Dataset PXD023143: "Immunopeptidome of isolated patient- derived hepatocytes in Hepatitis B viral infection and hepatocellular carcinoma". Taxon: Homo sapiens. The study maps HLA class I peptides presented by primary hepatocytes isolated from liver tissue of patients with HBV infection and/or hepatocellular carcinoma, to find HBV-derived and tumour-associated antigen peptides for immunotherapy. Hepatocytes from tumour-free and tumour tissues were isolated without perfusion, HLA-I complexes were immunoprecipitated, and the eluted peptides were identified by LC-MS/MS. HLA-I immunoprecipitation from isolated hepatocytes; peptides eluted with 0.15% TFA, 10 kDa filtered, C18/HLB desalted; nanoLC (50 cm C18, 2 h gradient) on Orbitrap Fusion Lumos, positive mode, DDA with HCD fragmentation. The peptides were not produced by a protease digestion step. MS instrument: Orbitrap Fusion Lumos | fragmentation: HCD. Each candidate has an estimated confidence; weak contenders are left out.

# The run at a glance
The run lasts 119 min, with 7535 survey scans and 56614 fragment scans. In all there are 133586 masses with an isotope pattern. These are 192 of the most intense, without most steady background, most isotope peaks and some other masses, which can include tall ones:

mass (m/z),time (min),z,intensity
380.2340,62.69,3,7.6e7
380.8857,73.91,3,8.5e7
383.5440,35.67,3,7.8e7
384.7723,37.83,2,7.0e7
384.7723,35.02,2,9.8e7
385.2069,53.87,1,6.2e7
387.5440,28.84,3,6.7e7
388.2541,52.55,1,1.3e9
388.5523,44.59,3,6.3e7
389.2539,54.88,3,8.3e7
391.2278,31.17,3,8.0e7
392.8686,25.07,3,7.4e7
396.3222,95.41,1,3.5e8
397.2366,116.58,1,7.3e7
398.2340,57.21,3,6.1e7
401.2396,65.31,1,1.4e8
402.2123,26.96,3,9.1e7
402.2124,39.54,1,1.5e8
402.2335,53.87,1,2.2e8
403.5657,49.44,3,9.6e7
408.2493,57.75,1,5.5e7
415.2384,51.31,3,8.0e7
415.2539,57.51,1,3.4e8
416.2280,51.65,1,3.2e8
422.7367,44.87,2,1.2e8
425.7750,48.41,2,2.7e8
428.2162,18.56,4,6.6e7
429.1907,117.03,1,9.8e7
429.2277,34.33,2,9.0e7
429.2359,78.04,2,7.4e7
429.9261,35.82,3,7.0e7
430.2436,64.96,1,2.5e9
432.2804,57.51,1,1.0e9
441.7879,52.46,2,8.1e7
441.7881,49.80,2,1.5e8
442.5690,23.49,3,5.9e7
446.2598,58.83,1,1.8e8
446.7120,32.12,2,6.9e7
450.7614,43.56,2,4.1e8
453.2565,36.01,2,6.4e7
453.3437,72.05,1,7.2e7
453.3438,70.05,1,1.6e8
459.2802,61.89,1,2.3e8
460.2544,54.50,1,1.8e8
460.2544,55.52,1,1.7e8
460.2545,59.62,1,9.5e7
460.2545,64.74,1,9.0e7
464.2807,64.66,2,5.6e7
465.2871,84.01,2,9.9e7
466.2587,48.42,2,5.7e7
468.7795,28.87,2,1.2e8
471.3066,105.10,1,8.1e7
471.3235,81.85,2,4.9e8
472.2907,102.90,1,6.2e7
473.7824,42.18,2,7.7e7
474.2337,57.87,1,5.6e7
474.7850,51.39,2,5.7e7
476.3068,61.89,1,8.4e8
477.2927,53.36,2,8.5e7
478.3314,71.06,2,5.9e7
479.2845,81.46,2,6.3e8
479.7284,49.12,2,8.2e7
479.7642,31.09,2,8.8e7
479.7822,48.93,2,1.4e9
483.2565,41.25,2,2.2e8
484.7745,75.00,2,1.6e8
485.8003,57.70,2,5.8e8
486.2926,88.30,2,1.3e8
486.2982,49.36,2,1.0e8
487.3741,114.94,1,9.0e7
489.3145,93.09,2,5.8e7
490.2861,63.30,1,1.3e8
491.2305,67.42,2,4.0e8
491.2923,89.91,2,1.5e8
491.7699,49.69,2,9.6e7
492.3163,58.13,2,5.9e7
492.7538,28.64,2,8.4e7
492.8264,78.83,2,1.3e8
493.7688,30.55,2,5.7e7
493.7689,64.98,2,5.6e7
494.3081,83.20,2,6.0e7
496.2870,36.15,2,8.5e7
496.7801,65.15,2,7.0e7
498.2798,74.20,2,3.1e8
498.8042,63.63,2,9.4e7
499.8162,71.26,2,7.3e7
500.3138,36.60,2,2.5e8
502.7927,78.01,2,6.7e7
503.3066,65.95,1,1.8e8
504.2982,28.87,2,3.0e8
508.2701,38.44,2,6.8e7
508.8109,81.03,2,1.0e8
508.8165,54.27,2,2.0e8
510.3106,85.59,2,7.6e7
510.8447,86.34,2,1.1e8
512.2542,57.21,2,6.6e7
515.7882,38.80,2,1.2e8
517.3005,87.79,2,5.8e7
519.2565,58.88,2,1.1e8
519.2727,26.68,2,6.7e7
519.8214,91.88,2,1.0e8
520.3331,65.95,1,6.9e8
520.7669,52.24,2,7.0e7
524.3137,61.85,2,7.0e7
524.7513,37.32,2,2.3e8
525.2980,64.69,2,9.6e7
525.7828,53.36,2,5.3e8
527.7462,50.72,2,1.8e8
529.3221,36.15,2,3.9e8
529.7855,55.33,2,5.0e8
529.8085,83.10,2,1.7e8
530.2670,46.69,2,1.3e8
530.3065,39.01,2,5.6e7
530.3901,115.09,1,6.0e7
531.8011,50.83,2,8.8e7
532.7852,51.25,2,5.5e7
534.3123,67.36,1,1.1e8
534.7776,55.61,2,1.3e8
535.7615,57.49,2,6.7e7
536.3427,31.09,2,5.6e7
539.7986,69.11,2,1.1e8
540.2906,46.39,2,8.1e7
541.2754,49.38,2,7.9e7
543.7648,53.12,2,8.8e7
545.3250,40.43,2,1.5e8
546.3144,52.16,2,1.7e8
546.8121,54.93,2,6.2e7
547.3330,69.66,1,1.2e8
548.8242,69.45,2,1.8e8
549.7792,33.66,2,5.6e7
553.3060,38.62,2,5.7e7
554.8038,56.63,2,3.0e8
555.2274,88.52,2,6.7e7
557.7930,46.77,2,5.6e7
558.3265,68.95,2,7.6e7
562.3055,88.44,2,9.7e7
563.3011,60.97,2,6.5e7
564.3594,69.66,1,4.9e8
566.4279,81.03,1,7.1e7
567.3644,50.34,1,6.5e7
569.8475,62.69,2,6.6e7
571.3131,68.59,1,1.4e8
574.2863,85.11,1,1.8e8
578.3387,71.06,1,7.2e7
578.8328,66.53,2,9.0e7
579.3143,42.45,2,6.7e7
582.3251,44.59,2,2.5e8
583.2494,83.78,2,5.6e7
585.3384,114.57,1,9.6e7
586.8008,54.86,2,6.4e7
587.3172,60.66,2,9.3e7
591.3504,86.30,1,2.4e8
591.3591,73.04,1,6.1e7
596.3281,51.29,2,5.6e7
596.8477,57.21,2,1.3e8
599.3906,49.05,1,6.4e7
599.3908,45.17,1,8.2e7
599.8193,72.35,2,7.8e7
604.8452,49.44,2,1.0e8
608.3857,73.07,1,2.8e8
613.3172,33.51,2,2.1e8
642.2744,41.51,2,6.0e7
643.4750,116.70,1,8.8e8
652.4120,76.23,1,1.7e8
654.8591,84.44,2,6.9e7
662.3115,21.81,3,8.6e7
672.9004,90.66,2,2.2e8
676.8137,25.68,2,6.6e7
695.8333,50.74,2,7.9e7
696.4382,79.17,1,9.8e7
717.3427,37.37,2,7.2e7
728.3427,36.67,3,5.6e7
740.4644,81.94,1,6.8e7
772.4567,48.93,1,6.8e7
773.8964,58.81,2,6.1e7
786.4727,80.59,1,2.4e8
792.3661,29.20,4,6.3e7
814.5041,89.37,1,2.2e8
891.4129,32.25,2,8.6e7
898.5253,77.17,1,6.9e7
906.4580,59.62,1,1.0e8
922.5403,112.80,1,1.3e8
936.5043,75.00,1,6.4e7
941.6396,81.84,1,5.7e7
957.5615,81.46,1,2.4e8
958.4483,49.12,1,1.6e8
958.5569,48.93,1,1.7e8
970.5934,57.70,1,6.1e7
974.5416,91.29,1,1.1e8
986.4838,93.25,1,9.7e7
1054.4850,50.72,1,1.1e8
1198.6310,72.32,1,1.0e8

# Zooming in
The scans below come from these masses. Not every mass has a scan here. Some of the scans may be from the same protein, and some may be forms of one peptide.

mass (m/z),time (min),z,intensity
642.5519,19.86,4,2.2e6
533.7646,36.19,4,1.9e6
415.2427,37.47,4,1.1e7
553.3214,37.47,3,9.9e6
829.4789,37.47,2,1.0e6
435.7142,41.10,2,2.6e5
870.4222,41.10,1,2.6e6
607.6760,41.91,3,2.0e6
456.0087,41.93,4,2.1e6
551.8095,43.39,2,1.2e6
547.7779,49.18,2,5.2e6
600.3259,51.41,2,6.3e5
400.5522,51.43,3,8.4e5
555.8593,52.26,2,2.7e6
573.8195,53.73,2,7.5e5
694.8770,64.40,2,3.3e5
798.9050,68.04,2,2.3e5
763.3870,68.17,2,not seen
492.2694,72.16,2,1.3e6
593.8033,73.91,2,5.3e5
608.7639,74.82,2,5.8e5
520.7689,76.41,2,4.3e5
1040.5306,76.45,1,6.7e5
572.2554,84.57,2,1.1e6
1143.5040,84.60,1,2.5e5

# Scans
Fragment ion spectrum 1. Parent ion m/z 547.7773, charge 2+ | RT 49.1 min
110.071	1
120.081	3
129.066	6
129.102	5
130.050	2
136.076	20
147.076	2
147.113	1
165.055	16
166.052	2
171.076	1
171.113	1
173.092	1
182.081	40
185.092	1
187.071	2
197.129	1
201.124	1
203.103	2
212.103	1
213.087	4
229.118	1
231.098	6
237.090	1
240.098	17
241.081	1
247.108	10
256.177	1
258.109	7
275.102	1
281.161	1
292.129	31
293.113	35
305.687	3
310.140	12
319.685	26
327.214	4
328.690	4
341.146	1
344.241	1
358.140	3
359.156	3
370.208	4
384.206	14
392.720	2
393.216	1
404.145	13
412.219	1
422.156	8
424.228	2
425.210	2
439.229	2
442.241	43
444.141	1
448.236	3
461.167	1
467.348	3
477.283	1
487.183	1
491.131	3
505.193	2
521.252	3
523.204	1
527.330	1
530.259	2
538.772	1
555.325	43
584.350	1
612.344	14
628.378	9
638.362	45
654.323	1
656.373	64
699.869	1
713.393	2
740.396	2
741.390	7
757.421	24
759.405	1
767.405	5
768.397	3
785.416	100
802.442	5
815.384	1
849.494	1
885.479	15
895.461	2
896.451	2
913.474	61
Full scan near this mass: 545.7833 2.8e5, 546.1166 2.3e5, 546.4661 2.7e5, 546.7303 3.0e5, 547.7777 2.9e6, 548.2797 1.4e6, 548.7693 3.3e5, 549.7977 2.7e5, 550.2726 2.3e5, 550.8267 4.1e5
Leading candidate: RVADLTEQY [99%]
Protein: RNA-binding protein 4 (RBM4, Q9BWF3)
Annotated peaks: [(182.081, "y1"), (310.140, "y2"), (256.177, "b2"), (327.214, "b3"), (442.241, "b4"), (555.325, "b5"), (656.373, "b6"), (328.690, "b6++"), (785.416, "b7"), (913.474, "b8"), (292.129, "y2-H2O"), (293.113, "y2-NH3"), (422.156, "y3-NH3"), (523.204, "y4-NH3"), (424.228, "b4-H2O"), (425.210, "b4-NH3"), (638.362, "b6-H2O"), (319.685, "b6-H2O++"), (767.405, "b7-H2O"), (384.206, "b7-H2O++"), (895.461, "b8-H2O"), (896.451, "b8-NH3"), (448.236, "b8-H2O++"), (527.330, "a5"), (628.378, "a6"), (757.421, "a7"), (885.479, "a8"), (538.772, "parent-H2O++"), (171.113, "internal-VA"), (187.071, "internal-AD"), (201.124, "internal-DL-CO"), (203.103, "internal-TE-CO"), (213.087, "internal-TE-H2O"), (229.118, "internal-DL"), (231.098, "internal-TE"), (240.098, "internal-EQ-H2O"), (258.109, "internal-EQ"), (341.146, "internal-TEQ-H2O"), (359.156, "internal-TEQ"), (136.076, "immonium Y")]

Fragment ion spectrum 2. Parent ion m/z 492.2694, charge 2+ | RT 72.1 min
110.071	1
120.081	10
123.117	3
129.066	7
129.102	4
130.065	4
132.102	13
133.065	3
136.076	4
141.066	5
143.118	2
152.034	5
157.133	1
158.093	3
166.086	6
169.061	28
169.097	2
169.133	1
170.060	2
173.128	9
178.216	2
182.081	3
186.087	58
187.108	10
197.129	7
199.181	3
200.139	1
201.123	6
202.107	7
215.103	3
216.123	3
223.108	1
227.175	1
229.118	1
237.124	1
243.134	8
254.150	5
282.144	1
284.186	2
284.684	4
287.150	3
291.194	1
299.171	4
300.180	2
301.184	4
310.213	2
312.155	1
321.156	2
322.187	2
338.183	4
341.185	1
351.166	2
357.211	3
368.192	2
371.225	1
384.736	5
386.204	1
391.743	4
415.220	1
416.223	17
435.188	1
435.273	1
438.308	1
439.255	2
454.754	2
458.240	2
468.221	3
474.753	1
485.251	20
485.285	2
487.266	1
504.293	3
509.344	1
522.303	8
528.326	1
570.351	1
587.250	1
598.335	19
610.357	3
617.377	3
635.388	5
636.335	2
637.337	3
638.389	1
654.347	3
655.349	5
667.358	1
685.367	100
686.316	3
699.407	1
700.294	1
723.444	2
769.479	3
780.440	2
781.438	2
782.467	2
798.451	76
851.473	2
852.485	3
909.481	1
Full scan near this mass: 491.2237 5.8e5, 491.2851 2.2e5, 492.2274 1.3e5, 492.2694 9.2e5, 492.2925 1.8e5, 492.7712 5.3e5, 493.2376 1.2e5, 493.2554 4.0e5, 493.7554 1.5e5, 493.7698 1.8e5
Leading candidate: GQISIFRY [99%]
Protein: Attractin (ATRN, O75882)
Annotated peaks: [(182.081, "y1"), (338.183, "y2"), (485.251, "y3"), (598.335, "y4"), (685.367, "y5"), (798.451, "y6"), (186.087, "b2"), (299.171, "b3"), (386.204, "b4"), (321.156, "y2-NH3"), (468.221, "y3-NH3"), (667.358, "y5-H2O"), (780.440, "y6-H2O"), (909.481, "y7-NH3"), (454.754, "y7-H2O++"), (169.061, "b2-NH3"), (282.144, "b3-NH3"), (368.192, "b4-H2O"), (158.093, "a2"), (173.128, "internal-IS-CO"), (201.123, "internal-IS"), (504.293, "internal-SIFR"), (120.081, "immonium F"), (136.076, "immonium Y")]

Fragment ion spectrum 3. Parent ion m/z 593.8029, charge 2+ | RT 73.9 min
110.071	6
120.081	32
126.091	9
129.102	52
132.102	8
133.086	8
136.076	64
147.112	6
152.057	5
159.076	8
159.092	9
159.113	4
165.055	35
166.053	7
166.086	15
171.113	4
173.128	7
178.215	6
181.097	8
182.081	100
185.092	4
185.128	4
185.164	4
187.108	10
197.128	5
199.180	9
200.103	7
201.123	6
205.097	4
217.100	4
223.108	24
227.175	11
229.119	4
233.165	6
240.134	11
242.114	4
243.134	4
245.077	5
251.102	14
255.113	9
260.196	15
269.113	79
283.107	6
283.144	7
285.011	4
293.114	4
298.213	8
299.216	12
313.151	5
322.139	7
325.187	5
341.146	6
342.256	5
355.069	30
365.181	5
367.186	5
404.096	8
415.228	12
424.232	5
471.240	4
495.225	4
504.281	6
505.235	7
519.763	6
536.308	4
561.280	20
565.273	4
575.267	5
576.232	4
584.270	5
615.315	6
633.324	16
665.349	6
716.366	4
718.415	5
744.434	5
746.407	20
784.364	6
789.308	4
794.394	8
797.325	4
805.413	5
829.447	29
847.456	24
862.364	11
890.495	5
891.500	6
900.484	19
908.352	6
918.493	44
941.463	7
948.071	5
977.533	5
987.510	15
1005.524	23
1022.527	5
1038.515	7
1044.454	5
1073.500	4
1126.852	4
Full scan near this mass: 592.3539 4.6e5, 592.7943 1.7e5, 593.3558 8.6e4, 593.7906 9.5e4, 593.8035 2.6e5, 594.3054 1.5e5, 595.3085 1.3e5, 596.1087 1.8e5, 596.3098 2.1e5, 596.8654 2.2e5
Leading candidate: KLFDELTASY [99%]
Protein: Serine/threonine-protein phosphatase 2A 56 kDa regulatory subunit beta isoform (PPP2R5B, Q15173)
Annotated peaks: [(182.081, "y1"), (269.113, "y2"), (504.281, "b4"), (633.324, "b5"), (746.407, "b6"), (847.456, "b7"), (424.232, "b7++"), (918.493, "b8"), (1005.524, "b9"), (251.102, "y2-H2O"), (322.139, "y3-H2O"), (615.315, "b5-H2O"), (829.447, "b7-H2O"), (415.228, "b7-H2O++"), (900.484, "b8-H2O"), (987.510, "b9-H2O"), (718.415, "a6"), (890.495, "a8"), (977.533, "a9"), (159.076, "internal-AS"), (243.134, "internal-EL"), (245.077, "internal-DE"), (120.081, "immonium F"), (136.076, "immonium Y")]
Probably mixed in: M[+15.9949]PFEEFEKL, charge 2, m/z 593.28; its peaks: y1 132.102, y2 260.196, y4 536.308, y5 665.349, y6 794.394, y7 941.463, y8 1038.515

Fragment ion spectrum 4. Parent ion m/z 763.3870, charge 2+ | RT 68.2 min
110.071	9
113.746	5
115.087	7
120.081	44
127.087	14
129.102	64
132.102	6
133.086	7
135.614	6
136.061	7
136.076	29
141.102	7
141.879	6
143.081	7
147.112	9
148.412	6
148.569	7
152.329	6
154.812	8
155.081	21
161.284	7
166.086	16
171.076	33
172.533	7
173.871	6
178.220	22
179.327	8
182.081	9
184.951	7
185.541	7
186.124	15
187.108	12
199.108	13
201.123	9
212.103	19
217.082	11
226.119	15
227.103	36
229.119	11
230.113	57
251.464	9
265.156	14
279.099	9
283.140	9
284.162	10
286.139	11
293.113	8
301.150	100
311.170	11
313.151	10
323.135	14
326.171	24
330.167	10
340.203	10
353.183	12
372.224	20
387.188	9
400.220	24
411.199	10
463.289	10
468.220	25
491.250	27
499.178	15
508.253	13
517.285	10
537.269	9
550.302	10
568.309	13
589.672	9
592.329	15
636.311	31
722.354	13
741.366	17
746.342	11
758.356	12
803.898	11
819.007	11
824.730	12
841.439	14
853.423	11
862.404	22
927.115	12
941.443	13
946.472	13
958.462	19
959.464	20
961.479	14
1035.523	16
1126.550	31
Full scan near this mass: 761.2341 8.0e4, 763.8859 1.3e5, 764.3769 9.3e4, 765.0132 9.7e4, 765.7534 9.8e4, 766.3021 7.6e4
Leading candidate: TQAVPAPNQQPEVF [99%]
Protein: Aldehyde dehydrogenase, mitochondrial (ALDH2, P05091)
Annotated peaks: [(166.086, "y1"), (265.156, "y2"), (491.250, "y4"), (958.462, "y8"), (1126.550, "y10"), (230.113, "b2"), (301.150, "b3"), (400.220, "b4"), (568.309, "b6"), (1035.523, "b10"), (941.443, "y8-NH3"), (212.103, "b2-H2O"), (283.140, "b3-H2O"), (550.302, "b6-H2O"), (372.224, "a4"), (326.171, "internal-PEV"), (411.199, "internal-APNQ"), (468.220, "internal-PNQQ"), (508.253, "internal-PAPNQ"), (636.311, "internal-PAPNQQ"), (120.081, "immonium F"), (959.464, "y8 iso1")]

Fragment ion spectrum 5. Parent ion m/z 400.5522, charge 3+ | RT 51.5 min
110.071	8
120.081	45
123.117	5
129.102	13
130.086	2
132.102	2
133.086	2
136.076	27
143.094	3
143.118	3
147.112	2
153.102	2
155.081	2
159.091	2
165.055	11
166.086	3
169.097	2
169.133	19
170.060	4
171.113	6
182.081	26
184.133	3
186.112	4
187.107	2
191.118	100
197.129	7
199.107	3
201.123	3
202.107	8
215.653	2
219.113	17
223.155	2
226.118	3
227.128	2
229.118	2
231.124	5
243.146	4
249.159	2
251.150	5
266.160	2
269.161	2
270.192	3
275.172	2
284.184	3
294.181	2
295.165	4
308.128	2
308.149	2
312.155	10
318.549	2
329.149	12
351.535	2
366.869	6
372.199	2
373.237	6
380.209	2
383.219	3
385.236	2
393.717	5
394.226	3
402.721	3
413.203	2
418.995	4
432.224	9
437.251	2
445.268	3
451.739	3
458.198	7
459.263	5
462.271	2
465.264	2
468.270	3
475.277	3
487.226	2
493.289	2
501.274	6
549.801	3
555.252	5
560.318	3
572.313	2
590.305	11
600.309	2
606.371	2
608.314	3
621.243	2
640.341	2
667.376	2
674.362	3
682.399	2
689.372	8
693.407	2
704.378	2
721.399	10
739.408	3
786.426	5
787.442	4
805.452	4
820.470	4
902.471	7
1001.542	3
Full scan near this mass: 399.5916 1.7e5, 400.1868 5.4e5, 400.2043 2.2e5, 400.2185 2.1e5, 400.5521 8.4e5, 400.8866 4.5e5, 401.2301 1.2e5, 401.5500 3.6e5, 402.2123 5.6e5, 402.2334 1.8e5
Leading candidate: TPVDLNKHLY [99%]
Protein: Phosphatidylinositol 4-phosphate 3-kinase C2 domain-containing subunit alpha (PIK3C2A, O00443)
Annotated peaks: [(182.081, "y1"), (295.165, "y2"), (432.224, "y3"), (560.318, "y4"), (674.362, "y5"), (787.442, "y6"), (394.226, "y6++"), (902.471, "y7"), (451.739, "y7++"), (1001.542, "y8"), (501.274, "y8++"), (549.801, "y9++"), (366.869, "y9+++"), (199.107, "b2"), (413.203, "b4"), (171.113, "a2"), (312.155, "internal-PVD"), (493.289, "internal-LNKH"), (667.376, "internal-PVDLNK"), (110.071, "immonium H"), (136.076, "immonium Y")]

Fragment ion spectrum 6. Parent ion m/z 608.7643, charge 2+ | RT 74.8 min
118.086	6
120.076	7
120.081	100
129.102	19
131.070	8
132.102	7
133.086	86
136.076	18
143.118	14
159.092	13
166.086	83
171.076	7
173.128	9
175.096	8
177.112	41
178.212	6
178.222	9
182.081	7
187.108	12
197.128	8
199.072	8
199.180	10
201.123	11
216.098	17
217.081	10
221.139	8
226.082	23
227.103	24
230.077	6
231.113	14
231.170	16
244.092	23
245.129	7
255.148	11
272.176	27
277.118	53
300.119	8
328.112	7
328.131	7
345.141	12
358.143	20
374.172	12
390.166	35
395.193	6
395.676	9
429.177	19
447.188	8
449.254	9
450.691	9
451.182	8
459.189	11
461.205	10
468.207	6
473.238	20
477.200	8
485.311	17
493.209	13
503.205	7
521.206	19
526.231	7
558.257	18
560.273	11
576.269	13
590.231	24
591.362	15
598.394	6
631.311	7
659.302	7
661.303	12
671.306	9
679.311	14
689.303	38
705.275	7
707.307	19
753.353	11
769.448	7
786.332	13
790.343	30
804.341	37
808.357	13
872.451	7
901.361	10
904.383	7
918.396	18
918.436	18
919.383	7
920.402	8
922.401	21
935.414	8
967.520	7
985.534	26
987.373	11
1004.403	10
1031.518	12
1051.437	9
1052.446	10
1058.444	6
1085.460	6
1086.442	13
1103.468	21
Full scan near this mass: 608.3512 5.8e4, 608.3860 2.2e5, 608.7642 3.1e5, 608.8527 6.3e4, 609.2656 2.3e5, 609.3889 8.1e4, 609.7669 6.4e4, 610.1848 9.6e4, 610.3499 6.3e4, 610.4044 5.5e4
Leading candidate: MPEYSVTNEF [98%]
Protein: Dedicator of cytokinesis protein 10 (DOCK10, Q96BY6)
Annotated peaks: [(166.086, "y1"), (358.143, "b3"), (521.206, "b4"), (707.307, "b6"), (808.357, "b7"), (922.401, "b8"), (1051.437, "b9"), (277.118, "y2-H2O"), (590.231, "b5-H2O"), (689.303, "b6-H2O"), (790.343, "b7-H2O"), (904.383, "b8-H2O"), (493.209, "a4"), (679.311, "a6"), (345.141, "internal-TNE"), (390.166, "internal-PEY"), (477.200, "internal-PEYS"), (576.269, "internal-PEYSV"), (120.081, "immonium F"), (136.076, "immonium Y"), (1052.446, "b9 iso1")]

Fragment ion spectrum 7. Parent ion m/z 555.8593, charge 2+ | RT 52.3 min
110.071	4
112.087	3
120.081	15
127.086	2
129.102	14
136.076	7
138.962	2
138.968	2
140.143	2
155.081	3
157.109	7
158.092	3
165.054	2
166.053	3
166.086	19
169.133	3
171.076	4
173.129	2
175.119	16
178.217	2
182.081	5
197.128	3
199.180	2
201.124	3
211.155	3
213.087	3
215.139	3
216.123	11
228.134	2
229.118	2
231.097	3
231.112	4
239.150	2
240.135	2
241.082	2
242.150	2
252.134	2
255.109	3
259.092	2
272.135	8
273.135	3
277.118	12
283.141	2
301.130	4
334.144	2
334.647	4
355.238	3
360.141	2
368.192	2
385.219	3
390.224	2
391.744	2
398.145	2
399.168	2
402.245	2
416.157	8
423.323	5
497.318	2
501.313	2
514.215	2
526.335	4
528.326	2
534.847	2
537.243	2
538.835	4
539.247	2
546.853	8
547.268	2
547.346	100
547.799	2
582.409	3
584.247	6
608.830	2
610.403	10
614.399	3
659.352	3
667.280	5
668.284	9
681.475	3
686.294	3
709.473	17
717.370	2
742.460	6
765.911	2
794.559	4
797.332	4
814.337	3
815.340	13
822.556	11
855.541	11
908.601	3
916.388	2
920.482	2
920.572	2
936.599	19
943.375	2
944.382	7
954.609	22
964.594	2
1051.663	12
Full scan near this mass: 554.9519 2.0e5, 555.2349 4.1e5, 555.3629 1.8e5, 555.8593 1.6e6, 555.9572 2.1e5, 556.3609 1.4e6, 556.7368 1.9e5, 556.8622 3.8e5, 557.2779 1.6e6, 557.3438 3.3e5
Leading candidate: RVIQIVINR [99%]
Protein: AP-2 complex subunit alpha-2 (AP2A2, O94973)
Annotated peaks: [(175.119, "y1"), (402.245, "y3"), (501.313, "y4"), (614.399, "y5"), (742.460, "y6"), (855.541, "y7"), (954.609, "y8"), (497.318, "b4"), (610.403, "b5"), (709.473, "b6"), (355.238, "b6++"), (822.556, "b7"), (936.599, "b8"), (157.109, "y1-H2O"), (158.092, "y1-NH3"), (272.135, "y2-NH3"), (385.219, "y3-NH3"), (239.150, "b2-NH3"), (582.409, "a5"), (681.475, "a6"), (794.559, "a7"), (908.601, "a8"), (546.853, "parent-H2O++"), (547.346, "parent-NH3++"), (228.134, "internal-IN"), (242.150, "internal-IQ"), (112.087, "immonium R-NH3")]

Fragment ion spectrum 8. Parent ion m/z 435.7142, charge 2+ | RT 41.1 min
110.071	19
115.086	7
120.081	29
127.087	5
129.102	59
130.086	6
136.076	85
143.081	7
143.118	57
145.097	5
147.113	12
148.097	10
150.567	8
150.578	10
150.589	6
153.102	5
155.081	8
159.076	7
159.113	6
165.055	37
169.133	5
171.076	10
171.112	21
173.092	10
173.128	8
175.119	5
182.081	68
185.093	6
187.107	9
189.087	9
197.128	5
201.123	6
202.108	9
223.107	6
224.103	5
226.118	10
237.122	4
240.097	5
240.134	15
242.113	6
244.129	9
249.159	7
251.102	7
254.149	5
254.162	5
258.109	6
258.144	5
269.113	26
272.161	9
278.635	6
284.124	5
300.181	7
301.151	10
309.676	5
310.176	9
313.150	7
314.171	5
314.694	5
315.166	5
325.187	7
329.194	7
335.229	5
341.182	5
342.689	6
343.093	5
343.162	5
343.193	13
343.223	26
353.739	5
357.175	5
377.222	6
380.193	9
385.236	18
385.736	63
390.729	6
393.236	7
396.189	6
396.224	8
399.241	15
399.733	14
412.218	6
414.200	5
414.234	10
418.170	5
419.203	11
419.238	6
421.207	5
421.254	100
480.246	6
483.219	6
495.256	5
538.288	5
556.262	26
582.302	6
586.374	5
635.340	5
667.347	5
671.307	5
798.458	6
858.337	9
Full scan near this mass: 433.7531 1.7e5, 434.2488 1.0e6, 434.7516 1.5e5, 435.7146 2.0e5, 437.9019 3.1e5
Leading candidate: AVTAASTSY [99%]
Protein: RNA-binding protein 4 (RBM4, Q9BWF3)
Annotated peaks: [(182.081, "y1"), (269.113, "y2"), (171.112, "b2"), (272.161, "b3"), (414.234, "b5"), (251.102, "y2-H2O"), (153.102, "b2-H2O"), (254.149, "b3-H2O"), (325.187, "b4-H2O"), (396.224, "b5-H2O"), (143.118, "a2"), (226.118, "internal-TAA-H2O"), (244.129, "internal-TAA"), (136.076, "immonium Y")]

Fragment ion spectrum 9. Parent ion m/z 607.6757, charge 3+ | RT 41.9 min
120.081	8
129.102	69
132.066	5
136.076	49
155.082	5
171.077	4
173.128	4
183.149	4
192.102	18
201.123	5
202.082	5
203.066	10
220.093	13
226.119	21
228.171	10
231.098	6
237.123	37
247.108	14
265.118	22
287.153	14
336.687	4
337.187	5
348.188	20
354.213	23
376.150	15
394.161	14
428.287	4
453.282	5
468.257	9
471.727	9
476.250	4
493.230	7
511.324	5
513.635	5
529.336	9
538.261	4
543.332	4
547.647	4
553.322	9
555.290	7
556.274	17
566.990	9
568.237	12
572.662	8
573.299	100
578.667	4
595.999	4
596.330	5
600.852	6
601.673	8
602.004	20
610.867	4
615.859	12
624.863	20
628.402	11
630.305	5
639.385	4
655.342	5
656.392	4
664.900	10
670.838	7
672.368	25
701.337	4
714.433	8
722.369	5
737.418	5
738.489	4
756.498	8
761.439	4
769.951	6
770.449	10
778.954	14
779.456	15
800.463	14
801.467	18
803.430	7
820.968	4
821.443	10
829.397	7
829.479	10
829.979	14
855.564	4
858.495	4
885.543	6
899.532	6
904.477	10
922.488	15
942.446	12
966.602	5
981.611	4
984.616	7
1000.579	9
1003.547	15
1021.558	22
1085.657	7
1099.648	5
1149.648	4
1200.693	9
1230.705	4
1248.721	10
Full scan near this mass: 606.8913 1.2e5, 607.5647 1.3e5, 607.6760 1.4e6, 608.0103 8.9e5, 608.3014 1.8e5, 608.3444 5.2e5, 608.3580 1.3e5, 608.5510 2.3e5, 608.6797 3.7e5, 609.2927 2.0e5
Leading candidate: YTEVKTVTVKVPQKNS [99%]
Protein: Aldehyde dehydrogenase, mitochondrial (ALDH2, P05091)
Annotated peaks: [(220.093, "y2"), (348.188, "y3"), (476.250, "y4"), (573.299, "y5"), (287.153, "y5++"), (672.368, "y6"), (336.687, "y6++"), (800.463, "y7"), (899.532, "y8"), (1000.579, "y9"), (1099.648, "y10"), (1200.693, "y11"), (600.852, "y11++"), (664.900, "y12++"), (714.433, "y13++"), (778.954, "y14++"), (829.479, "y15++"), (553.322, "y15+++"), (265.118, "b2"), (394.161, "b3"), (493.230, "b4"), (722.369, "b6"), (821.443, "b7"), (922.488, "b8"), (1021.558, "b9"), (1149.648, "b10"), (1248.721, "b11"), (624.863, "b11++"), (737.418, "b13++"), (801.467, "b14++"), (858.495, "b15++"), (202.082, "y2-H2O"), (203.066, "y2-NH3"), (555.290, "y5-H2O"), (556.274, "y5-NH3"), (655.342, "y6-NH3"), (656.392, "y12-NH3++"), (769.951, "y14-H2O++"), (770.449, "y14-NH3++"), (820.968, "y15-NH3++"), (247.108, "b2-H2O"), (376.150, "b3-H2O"), (803.430, "b7-H2O"), (904.477, "b8-H2O"), (1003.547, "b9-H2O"), (1230.705, "b11-H2O"), (615.859, "b11-H2O++"), (237.123, "a2"), (601.673, "parent-H2O+++"), (602.004, "parent-NH3+++"), (173.128, "internal-TV-CO"), (201.123, "internal-TV"), (226.119, "internal-PQ"), (228.171, "internal-VK"), (231.098, "internal-TE"), (354.213, "internal-PQK"), (428.287, "internal-VKTV"), (453.282, "internal-KVPQ"), (468.257, "internal-PQKN"), (136.076, "immonium Y"), (779.456, "y14++ iso1"), (829.979, "y15++ iso1")]

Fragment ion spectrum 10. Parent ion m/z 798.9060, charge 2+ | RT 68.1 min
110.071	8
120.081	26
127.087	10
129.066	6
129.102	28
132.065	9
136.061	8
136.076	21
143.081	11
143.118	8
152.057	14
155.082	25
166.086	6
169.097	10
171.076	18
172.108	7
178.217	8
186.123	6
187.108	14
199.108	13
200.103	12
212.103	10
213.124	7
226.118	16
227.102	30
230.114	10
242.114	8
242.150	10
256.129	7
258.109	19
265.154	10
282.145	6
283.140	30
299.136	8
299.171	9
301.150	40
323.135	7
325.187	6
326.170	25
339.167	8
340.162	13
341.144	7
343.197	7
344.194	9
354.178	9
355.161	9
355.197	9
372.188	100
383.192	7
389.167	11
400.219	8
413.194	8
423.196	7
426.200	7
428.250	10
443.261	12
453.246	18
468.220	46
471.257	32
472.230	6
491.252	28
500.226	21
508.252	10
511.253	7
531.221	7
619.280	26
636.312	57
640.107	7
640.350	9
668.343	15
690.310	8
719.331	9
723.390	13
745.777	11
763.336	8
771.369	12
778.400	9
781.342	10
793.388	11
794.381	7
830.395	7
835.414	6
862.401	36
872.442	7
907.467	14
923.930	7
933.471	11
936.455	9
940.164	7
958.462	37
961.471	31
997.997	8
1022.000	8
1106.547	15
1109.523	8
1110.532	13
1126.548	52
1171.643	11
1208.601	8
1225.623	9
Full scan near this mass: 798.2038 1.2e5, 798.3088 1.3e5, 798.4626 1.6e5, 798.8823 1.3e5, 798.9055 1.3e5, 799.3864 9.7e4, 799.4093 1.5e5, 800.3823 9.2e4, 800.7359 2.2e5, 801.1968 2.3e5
Compared with scan 4, the neutral mass is about 71.04 Da heavier. Recurring here: scan 4's y1, y2, y4, y8 and y10. Shifted by that mass: scan 4's b2 to 301.150 (b3 here), b3 to 372.188 (b4 here), b4 to 471.257 (b5 here), b10 to 1106.547 (b11 here).
Leading candidate: ATQAVPAPNQQPEVF [99%]
Protein: Aldehyde dehydrogenase, mitochondrial (ALDH2, P05091)
Annotated peaks: [(166.086, "y1"), (265.154, "y2"), (491.252, "y4"), (958.462, "y8"), (1126.548, "y10"), (1225.623, "y11"), (301.150, "b3"), (372.188, "b4"), (471.257, "b5"), (1106.547, "b11"), (1109.523, "y10-NH3"), (1208.601, "y11-NH3"), (155.082, "b2-H2O"), (283.140, "b3-H2O"), (354.178, "b4-H2O"), (355.161, "b4-NH3"), (453.246, "b5-H2O"), (961.471, "b10-NH3"), (344.194, "a4"), (443.261, "a5"), (299.171, "internal-QAV"), (326.170, "internal-PEV"), (340.162, "internal-PNQ"), (400.219, "internal-TQAV"), (468.220, "internal-PNQQ"), (508.252, "internal-PAPNQ"), (636.312, "internal-PAPNQQ"), (120.081, "immonium F")]

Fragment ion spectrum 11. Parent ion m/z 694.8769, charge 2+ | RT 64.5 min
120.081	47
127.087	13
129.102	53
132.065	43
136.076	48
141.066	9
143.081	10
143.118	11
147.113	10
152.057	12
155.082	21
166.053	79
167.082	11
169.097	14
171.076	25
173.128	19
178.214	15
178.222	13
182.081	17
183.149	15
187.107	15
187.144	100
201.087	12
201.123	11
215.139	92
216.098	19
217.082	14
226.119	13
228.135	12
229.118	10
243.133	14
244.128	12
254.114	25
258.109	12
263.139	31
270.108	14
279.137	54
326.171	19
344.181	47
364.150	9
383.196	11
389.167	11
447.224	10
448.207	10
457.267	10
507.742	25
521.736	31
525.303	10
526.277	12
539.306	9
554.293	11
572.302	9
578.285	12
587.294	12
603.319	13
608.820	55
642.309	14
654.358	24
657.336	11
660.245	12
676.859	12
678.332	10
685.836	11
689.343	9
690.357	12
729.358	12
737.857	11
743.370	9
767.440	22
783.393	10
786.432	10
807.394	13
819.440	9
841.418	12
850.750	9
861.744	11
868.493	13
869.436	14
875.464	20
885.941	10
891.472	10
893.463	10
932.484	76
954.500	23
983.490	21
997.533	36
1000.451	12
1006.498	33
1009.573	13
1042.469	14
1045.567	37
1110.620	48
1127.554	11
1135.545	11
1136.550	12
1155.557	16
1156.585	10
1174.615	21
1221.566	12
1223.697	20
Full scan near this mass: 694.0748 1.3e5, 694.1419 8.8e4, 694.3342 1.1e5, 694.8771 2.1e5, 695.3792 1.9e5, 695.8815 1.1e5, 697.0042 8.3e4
Leading candidate: TLELGGKSPNIIM[+15.9949] [99%]
Protein: Aldehyde dehydrogenase, mitochondrial (ALDH2, P05091)
Annotated peaks: [(166.053, "y1"), (279.137, "y2"), (603.319, "y5"), (690.357, "y6"), (875.464, "y8"), (932.484, "y9"), (1045.567, "y10"), (1174.615, "y11"), (215.139, "b2"), (344.181, "b3"), (457.267, "b4"), (786.432, "b8"), (997.533, "b10"), (1110.620, "b11"), (1223.697, "b12"), (868.493, "y9-CH4SO"), (326.171, "b3-H2O"), (187.144, "a2"), (228.135, "internal-LGG")]

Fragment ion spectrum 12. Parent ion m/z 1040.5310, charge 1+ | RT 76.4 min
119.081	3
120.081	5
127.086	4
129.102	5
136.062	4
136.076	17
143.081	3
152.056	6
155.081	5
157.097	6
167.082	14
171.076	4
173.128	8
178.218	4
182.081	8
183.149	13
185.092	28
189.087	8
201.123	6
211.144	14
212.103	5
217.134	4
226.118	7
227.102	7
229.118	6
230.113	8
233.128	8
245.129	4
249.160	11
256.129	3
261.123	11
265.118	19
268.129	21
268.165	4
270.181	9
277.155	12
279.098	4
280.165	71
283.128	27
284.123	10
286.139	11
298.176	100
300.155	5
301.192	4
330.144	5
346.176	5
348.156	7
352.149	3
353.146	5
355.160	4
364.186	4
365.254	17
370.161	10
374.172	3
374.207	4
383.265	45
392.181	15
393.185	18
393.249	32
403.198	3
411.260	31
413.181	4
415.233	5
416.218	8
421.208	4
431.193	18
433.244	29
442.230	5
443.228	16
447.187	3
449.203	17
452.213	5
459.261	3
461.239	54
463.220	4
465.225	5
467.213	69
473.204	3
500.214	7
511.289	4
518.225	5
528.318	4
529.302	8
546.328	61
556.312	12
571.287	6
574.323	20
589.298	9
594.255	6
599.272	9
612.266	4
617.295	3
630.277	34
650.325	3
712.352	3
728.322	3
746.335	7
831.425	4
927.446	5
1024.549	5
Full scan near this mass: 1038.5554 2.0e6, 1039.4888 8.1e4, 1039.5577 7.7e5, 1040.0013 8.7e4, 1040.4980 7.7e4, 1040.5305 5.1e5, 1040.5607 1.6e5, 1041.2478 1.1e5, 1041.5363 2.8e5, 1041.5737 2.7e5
Leading candidate: LPSIYPSTY [99%]
Protein: Phosphatidylinositol 4-phosphate 3-kinase C2 domain-containing subunit alpha (PIK3C2A, O00443)
Annotated peaks: [(182.081, "y1"), (283.128, "y2"), (370.161, "y3"), (467.213, "y4"), (630.277, "y5"), (927.446, "y8"), (211.144, "b2"), (298.176, "b3"), (411.260, "b4"), (574.323, "b5"), (265.118, "y2-H2O"), (352.149, "y3-H2O"), (449.203, "y4-H2O"), (612.266, "y5-H2O"), (393.249, "b4-H2O"), (556.312, "b5-H2O"), (183.149, "a2"), (270.181, "a3"), (383.265, "a4"), (546.328, "a5"), (268.129, "internal-PST-H2O"), (286.139, "internal-PST"), (330.144, "internal-YPS-H2O"), (346.176, "internal-SIY-H2O"), (348.156, "internal-YPS"), (364.186, "internal-SIY"), (374.207, "internal-IYP"), (461.239, "internal-PSIY"), (136.076, "immonium Y")]
Probably mixed in: FPEGSVELY, charge 1, m/z 1040.49; its peaks: b2 245.129, b3 374.172, b4 431.193, b5 518.225, b6 617.295, b7 746.335

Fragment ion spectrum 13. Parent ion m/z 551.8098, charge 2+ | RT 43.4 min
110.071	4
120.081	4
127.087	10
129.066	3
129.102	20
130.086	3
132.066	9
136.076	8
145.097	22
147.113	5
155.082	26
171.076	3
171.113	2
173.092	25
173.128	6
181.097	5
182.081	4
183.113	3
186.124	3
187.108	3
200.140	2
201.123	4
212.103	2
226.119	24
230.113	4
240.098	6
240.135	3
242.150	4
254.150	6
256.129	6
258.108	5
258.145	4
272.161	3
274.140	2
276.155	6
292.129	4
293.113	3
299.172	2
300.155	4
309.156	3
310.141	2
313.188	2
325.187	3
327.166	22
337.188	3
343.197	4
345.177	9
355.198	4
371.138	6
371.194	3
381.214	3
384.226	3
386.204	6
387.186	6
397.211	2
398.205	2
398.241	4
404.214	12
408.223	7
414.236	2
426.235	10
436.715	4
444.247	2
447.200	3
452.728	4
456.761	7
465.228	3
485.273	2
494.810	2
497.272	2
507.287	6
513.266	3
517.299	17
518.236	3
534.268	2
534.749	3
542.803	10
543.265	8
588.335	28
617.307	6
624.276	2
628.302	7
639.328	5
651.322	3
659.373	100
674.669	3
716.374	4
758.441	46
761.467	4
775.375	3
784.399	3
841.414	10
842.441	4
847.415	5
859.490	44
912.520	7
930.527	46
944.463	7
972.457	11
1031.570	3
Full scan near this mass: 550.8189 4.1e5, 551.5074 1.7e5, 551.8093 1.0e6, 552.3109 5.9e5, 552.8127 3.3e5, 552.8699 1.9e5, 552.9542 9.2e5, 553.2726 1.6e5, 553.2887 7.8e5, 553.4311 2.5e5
Leading candidate: ATATVAALQEK [99%]
Protein: Zinc finger MIZ domain-containing protein 2 (ZMIZ2, Q8NF64)
Annotated peaks: [(147.113, "y1"), (276.155, "y2"), (404.214, "y3"), (517.299, "y4"), (588.335, "y5"), (659.373, "y6"), (758.441, "y7"), (859.490, "y8"), (930.527, "y9"), (1031.570, "y10"), (173.092, "b2"), (345.177, "b4"), (444.247, "b5"), (129.102, "y1-H2O"), (130.086, "y1-NH3"), (258.145, "y2-H2O"), (386.204, "y3-H2O"), (387.186, "y3-NH3"), (912.520, "y9-H2O"), (456.761, "y9-H2O++"), (507.287, "y10-H2O++"), (155.082, "b2-H2O"), (226.119, "b3-H2O"), (327.166, "b4-H2O"), (426.235, "b5-H2O"), (497.272, "b6-H2O"), (145.097, "a2"), (542.803, "parent-H2O++"), (171.113, "internal-VA"), (173.128, "internal-TV-CO"), (183.113, "internal-TV-H2O"), (201.123, "internal-TV"), (230.113, "internal-QE-CO"), (240.098, "internal-QE-H2O"), (242.150, "internal-LQ"), (254.150, "internal-ATV-H2O"), (256.129, "internal-TAT-H2O"), (258.108, "internal-QE"), (272.161, "internal-ATV"), (274.140, "internal-TAT"), (313.188, "internal-ALQ"), (343.197, "internal-ATVA"), (371.194, "internal-LQE"), (384.226, "internal-AALQ")]
Probably mixed in: QQMVVAHQY, charge 2, m/z 552.27; its peaks: y1 182.081, y2 310.141, y3 447.200, y4 518.236, y5 617.307, y6 716.374, y7 847.415

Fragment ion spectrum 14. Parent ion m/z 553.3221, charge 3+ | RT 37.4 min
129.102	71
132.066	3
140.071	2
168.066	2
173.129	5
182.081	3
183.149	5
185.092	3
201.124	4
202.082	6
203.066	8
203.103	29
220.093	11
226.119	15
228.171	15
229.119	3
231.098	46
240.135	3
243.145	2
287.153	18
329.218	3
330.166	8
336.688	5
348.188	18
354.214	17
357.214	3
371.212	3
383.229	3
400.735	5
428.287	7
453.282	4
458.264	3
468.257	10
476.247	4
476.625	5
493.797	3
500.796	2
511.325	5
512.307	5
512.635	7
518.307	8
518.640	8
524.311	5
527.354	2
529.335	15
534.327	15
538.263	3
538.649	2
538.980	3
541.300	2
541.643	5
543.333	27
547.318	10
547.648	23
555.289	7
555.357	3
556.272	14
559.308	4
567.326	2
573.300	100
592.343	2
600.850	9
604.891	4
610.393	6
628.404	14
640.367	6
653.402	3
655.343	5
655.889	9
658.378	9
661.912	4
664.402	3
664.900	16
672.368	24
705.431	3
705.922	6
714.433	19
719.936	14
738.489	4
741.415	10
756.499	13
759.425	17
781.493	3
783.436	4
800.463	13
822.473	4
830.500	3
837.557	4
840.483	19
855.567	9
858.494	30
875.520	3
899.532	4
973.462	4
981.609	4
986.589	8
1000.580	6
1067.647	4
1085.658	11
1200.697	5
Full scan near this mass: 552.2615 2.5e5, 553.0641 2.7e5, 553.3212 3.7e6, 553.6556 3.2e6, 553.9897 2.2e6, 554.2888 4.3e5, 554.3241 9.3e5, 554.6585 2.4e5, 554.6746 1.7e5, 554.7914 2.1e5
Relative to scan 9, the neutral mass is about 163.06 Da lighter. The peaks in common include scan 9's y6++, y7, y8, y9, y11, y11++, y12++ and y13++. Moved by the same mass: that scan's b3 to 231.098 (b2 here), b4 to 330.166 (b3 here), b6 to 559.308 (b5 here), b7 to 658.378 (b6 here), b8 to 759.425 (b7 here).
Leading candidate: TEVKTVTVKVPQKNS [99%]
Protein: Aldehyde dehydrogenase, mitochondrial (ALDH2, P05091)
Annotated peaks: [(220.093, "y2"), (348.188, "y3"), (476.247, "y4"), (573.300, "y5"), (287.153, "y5++"), (672.368, "y6"), (336.688, "y6++"), (800.463, "y7"), (400.735, "y7++"), (899.532, "y8"), (1000.580, "y9"), (500.796, "y9++"), (1200.697, "y11"), (600.850, "y11++"), (664.900, "y12++"), (714.433, "y13++"), (476.625, "y13+++"), (231.098, "b2"), (330.166, "b3"), (458.264, "b4"), (559.308, "b5"), (658.378, "b6"), (759.425, "b7"), (858.494, "b8"), (986.589, "b9"), (493.797, "b9++"), (1085.658, "b10"), (543.333, "b10++"), (655.889, "b12++"), (719.936, "b13++"), (202.082, "y2-H2O"), (203.066, "y2-NH3"), (555.289, "y5-H2O"), (556.272, "y5-NH3"), (655.343, "y6-NH3"), (783.436, "y7-NH3"), (592.343, "y11-NH3++"), (705.431, "y13-H2O++"), (705.922, "y13-NH3++"), (541.300, "b5-H2O"), (640.367, "b6-H2O"), (741.415, "b7-H2O"), (371.212, "b7-H2O++"), (840.483, "b8-H2O"), (1067.647, "b10-H2O"), (534.327, "b10-H2O++"), (203.103, "a2"), (830.500, "a8"), (547.318, "parent-H2O+++"), (547.648, "parent-NH3+++"), (173.129, "internal-TV-CO"), (201.124, "internal-TV"), (226.119, "internal-PQ"), (228.171, "internal-VK"), (229.119, "internal-EV"), (243.145, "internal-KN"), (329.218, "internal-VKT"), (354.214, "internal-PQK"), (357.214, "internal-EVK"), (428.287, "internal-VKTV"), (453.282, "internal-KVPQ"), (468.257, "internal-PQKN")]

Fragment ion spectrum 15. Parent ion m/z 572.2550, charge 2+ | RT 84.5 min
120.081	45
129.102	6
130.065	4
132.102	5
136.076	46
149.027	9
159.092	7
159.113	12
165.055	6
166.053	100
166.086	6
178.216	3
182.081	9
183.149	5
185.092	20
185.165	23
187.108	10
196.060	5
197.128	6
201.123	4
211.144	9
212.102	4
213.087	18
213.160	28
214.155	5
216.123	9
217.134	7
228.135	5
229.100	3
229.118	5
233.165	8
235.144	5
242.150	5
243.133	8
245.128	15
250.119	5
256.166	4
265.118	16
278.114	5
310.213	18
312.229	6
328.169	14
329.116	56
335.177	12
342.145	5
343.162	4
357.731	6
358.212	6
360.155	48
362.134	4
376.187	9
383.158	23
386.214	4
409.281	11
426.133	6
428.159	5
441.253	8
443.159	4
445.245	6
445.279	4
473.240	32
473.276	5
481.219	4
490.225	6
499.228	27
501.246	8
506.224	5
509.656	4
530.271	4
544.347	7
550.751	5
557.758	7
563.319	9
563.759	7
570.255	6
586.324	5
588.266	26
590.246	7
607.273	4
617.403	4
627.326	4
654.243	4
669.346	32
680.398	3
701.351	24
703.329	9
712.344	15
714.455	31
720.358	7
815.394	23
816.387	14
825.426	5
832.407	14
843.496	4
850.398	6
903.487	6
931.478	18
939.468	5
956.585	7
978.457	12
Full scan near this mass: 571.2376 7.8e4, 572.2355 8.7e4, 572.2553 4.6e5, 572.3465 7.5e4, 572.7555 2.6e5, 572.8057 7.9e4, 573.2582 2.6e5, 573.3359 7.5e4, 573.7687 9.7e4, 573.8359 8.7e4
Leading candidate: DPFIDLNYM[+15.9949] [99%]
Protein: Glyceraldehyde-3-phosphate dehydrogenase (GAPDH, P04406)
Annotated peaks: [(166.053, "y1"), (329.116, "y2"), (443.159, "y3"), (213.087, "b2"), (360.155, "b3"), (473.240, "b4"), (588.266, "b5"), (701.351, "b6"), (815.394, "b7"), (978.457, "b8"), (265.118, "y2-CH4SO"), (426.133, "y3-NH3"), (607.273, "y5-CH4SO"), (654.243, "y5-NH3"), (720.358, "y6-CH4SO"), (342.145, "b3-H2O"), (570.255, "b5-H2O"), (185.092, "a2"), (445.245, "a4"), (201.123, "internal-ID-CO"), (217.134, "internal-PF-CO"), (228.135, "internal-LN"), (229.118, "internal-ID"), (245.128, "internal-PF"), (250.119, "internal-NY-CO"), (278.114, "internal-NY"), (343.162, "internal-DLN"), (358.212, "internal-PFI"), (376.187, "internal-FID"), (506.224, "internal-DLNY"), (586.324, "internal-PFIDL"), (120.081, "immonium F"), (136.076, "immonium Y")]

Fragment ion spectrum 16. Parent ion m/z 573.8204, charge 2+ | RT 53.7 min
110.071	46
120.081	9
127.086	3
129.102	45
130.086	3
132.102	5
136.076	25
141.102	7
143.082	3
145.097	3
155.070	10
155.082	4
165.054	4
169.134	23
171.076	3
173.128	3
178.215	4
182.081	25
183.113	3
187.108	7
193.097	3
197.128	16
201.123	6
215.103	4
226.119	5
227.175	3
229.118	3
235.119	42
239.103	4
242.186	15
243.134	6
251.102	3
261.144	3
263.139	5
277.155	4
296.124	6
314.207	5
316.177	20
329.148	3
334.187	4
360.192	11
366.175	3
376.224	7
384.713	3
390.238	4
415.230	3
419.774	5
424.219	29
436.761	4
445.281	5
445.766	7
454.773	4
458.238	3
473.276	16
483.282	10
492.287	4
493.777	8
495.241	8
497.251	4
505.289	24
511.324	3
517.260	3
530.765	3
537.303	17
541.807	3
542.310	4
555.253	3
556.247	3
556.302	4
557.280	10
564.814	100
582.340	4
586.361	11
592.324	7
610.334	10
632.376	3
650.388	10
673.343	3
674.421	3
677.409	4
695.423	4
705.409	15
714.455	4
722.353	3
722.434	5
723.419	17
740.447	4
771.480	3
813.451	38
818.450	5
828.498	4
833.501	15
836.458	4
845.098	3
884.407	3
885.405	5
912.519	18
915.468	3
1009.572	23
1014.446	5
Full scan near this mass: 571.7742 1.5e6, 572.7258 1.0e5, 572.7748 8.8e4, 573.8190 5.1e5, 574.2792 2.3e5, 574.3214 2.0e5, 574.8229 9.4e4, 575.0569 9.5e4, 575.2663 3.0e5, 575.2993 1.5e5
Leading candidate: HPVYILKGGY [99%]
Protein: Serine/threonine/tyrosine-interacting-like protein 1 (STYXL1, Q9Y6J8)
Annotated peaks: [(182.081, "y1"), (239.103, "y2"), (296.124, "y3"), (424.219, "y4"), (537.303, "y5"), (650.388, "y6"), (813.451, "y7"), (912.519, "y8"), (1009.572, "y9"), (505.289, "y9++"), (235.119, "b2"), (334.187, "b3"), (497.251, "b4"), (610.334, "b5"), (723.419, "b6"), (454.773, "b8++"), (483.282, "b9++"), (316.177, "b3-H2O"), (592.324, "b5-H2O"), (705.409, "b6-H2O"), (833.501, "b7-H2O"), (445.766, "b8-H2O++"), (582.340, "a5"), (695.423, "a6"), (564.814, "parent-H2O++"), (169.134, "internal-PV-CO"), (197.128, "internal-PV"), (227.175, "internal-IL"), (242.186, "internal-LK"), (263.139, "internal-VY"), (277.155, "internal-YI"), (360.192, "internal-PVY"), (376.224, "internal-VYI"), (390.238, "internal-YIL"), (473.276, "internal-PVYI"), (586.361, "internal-PVYIL"), (714.455, "internal-PVYILK"), (110.071, "immonium H"), (136.076, "immonium Y")]

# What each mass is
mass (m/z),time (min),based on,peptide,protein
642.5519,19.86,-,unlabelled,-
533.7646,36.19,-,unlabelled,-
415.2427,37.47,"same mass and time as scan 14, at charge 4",TEVKTVTVKVPQKNS,ALDH2
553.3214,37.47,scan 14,TEVKTVTVKVPQKNS,ALDH2
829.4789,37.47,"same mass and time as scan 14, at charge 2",TEVKTVTVKVPQKNS,ALDH2
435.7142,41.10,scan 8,AVTAASTSY,RBM4
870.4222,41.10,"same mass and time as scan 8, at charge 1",AVTAASTSY,RBM4
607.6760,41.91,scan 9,YTEVKTVTVKVPQKNS,ALDH2
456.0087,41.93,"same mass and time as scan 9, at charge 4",YTEVKTVTVKVPQKNS,ALDH2
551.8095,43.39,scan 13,ATATVAALQEK,ZMIZ2
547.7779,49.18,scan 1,RVADLTEQY,RBM4
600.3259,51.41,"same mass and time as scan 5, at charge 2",TPVDLNKHLY,PIK3C2A
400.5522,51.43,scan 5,TPVDLNKHLY,PIK3C2A
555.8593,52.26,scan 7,RVIQIVINR,AP2A2
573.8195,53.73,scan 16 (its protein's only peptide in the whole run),HPVYILKGGY,STYXL1 (rests on one peptide)
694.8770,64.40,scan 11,TLELGGKSPNIIM[+15.9949],ALDH2
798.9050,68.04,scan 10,ATQAVPAPNQQPEVF,ALDH2
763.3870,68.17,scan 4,TQAVPAPNQQPEVF,ALDH2
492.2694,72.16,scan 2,GQISIFRY,ATRN
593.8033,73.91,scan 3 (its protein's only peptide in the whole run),KLFDELTASY,PPP2R5B (rests on one peptide)
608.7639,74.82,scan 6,MPEYSVTNEF,DOCK10
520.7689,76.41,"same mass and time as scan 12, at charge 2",LPSIYPSTY,PIK3C2A
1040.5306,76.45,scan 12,LPSIYPSTY,PIK3C2A
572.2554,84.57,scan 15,DPFIDLNYM[+15.9949],GAPDH
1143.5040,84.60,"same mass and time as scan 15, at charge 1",DPFIDLNYM[+15.9949],GAPDH

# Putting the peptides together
- Scans 1 and 8: 2 peptides of RNA-binding protein 4 (RBM4, Q9BWF3). These scans cover residues 182-190 and 295-303 of its 364 residues.
- Scans 4, 9, 10, 11 and 14: 5 peptides of Aldehyde dehydrogenase, mitochondrial (ALDH2, P05091). These scans cover residues 21-35, 283-295 and 502-517 of its 517 residues.
- Scans 5 and 12: 2 peptides of Phosphatidylinositol 4-phosphate 3-kinase C2 domain-containing subunit alpha (PIK3C2A, O00443). These scans cover residues 154-162 and 526-535 of its 1686 residues.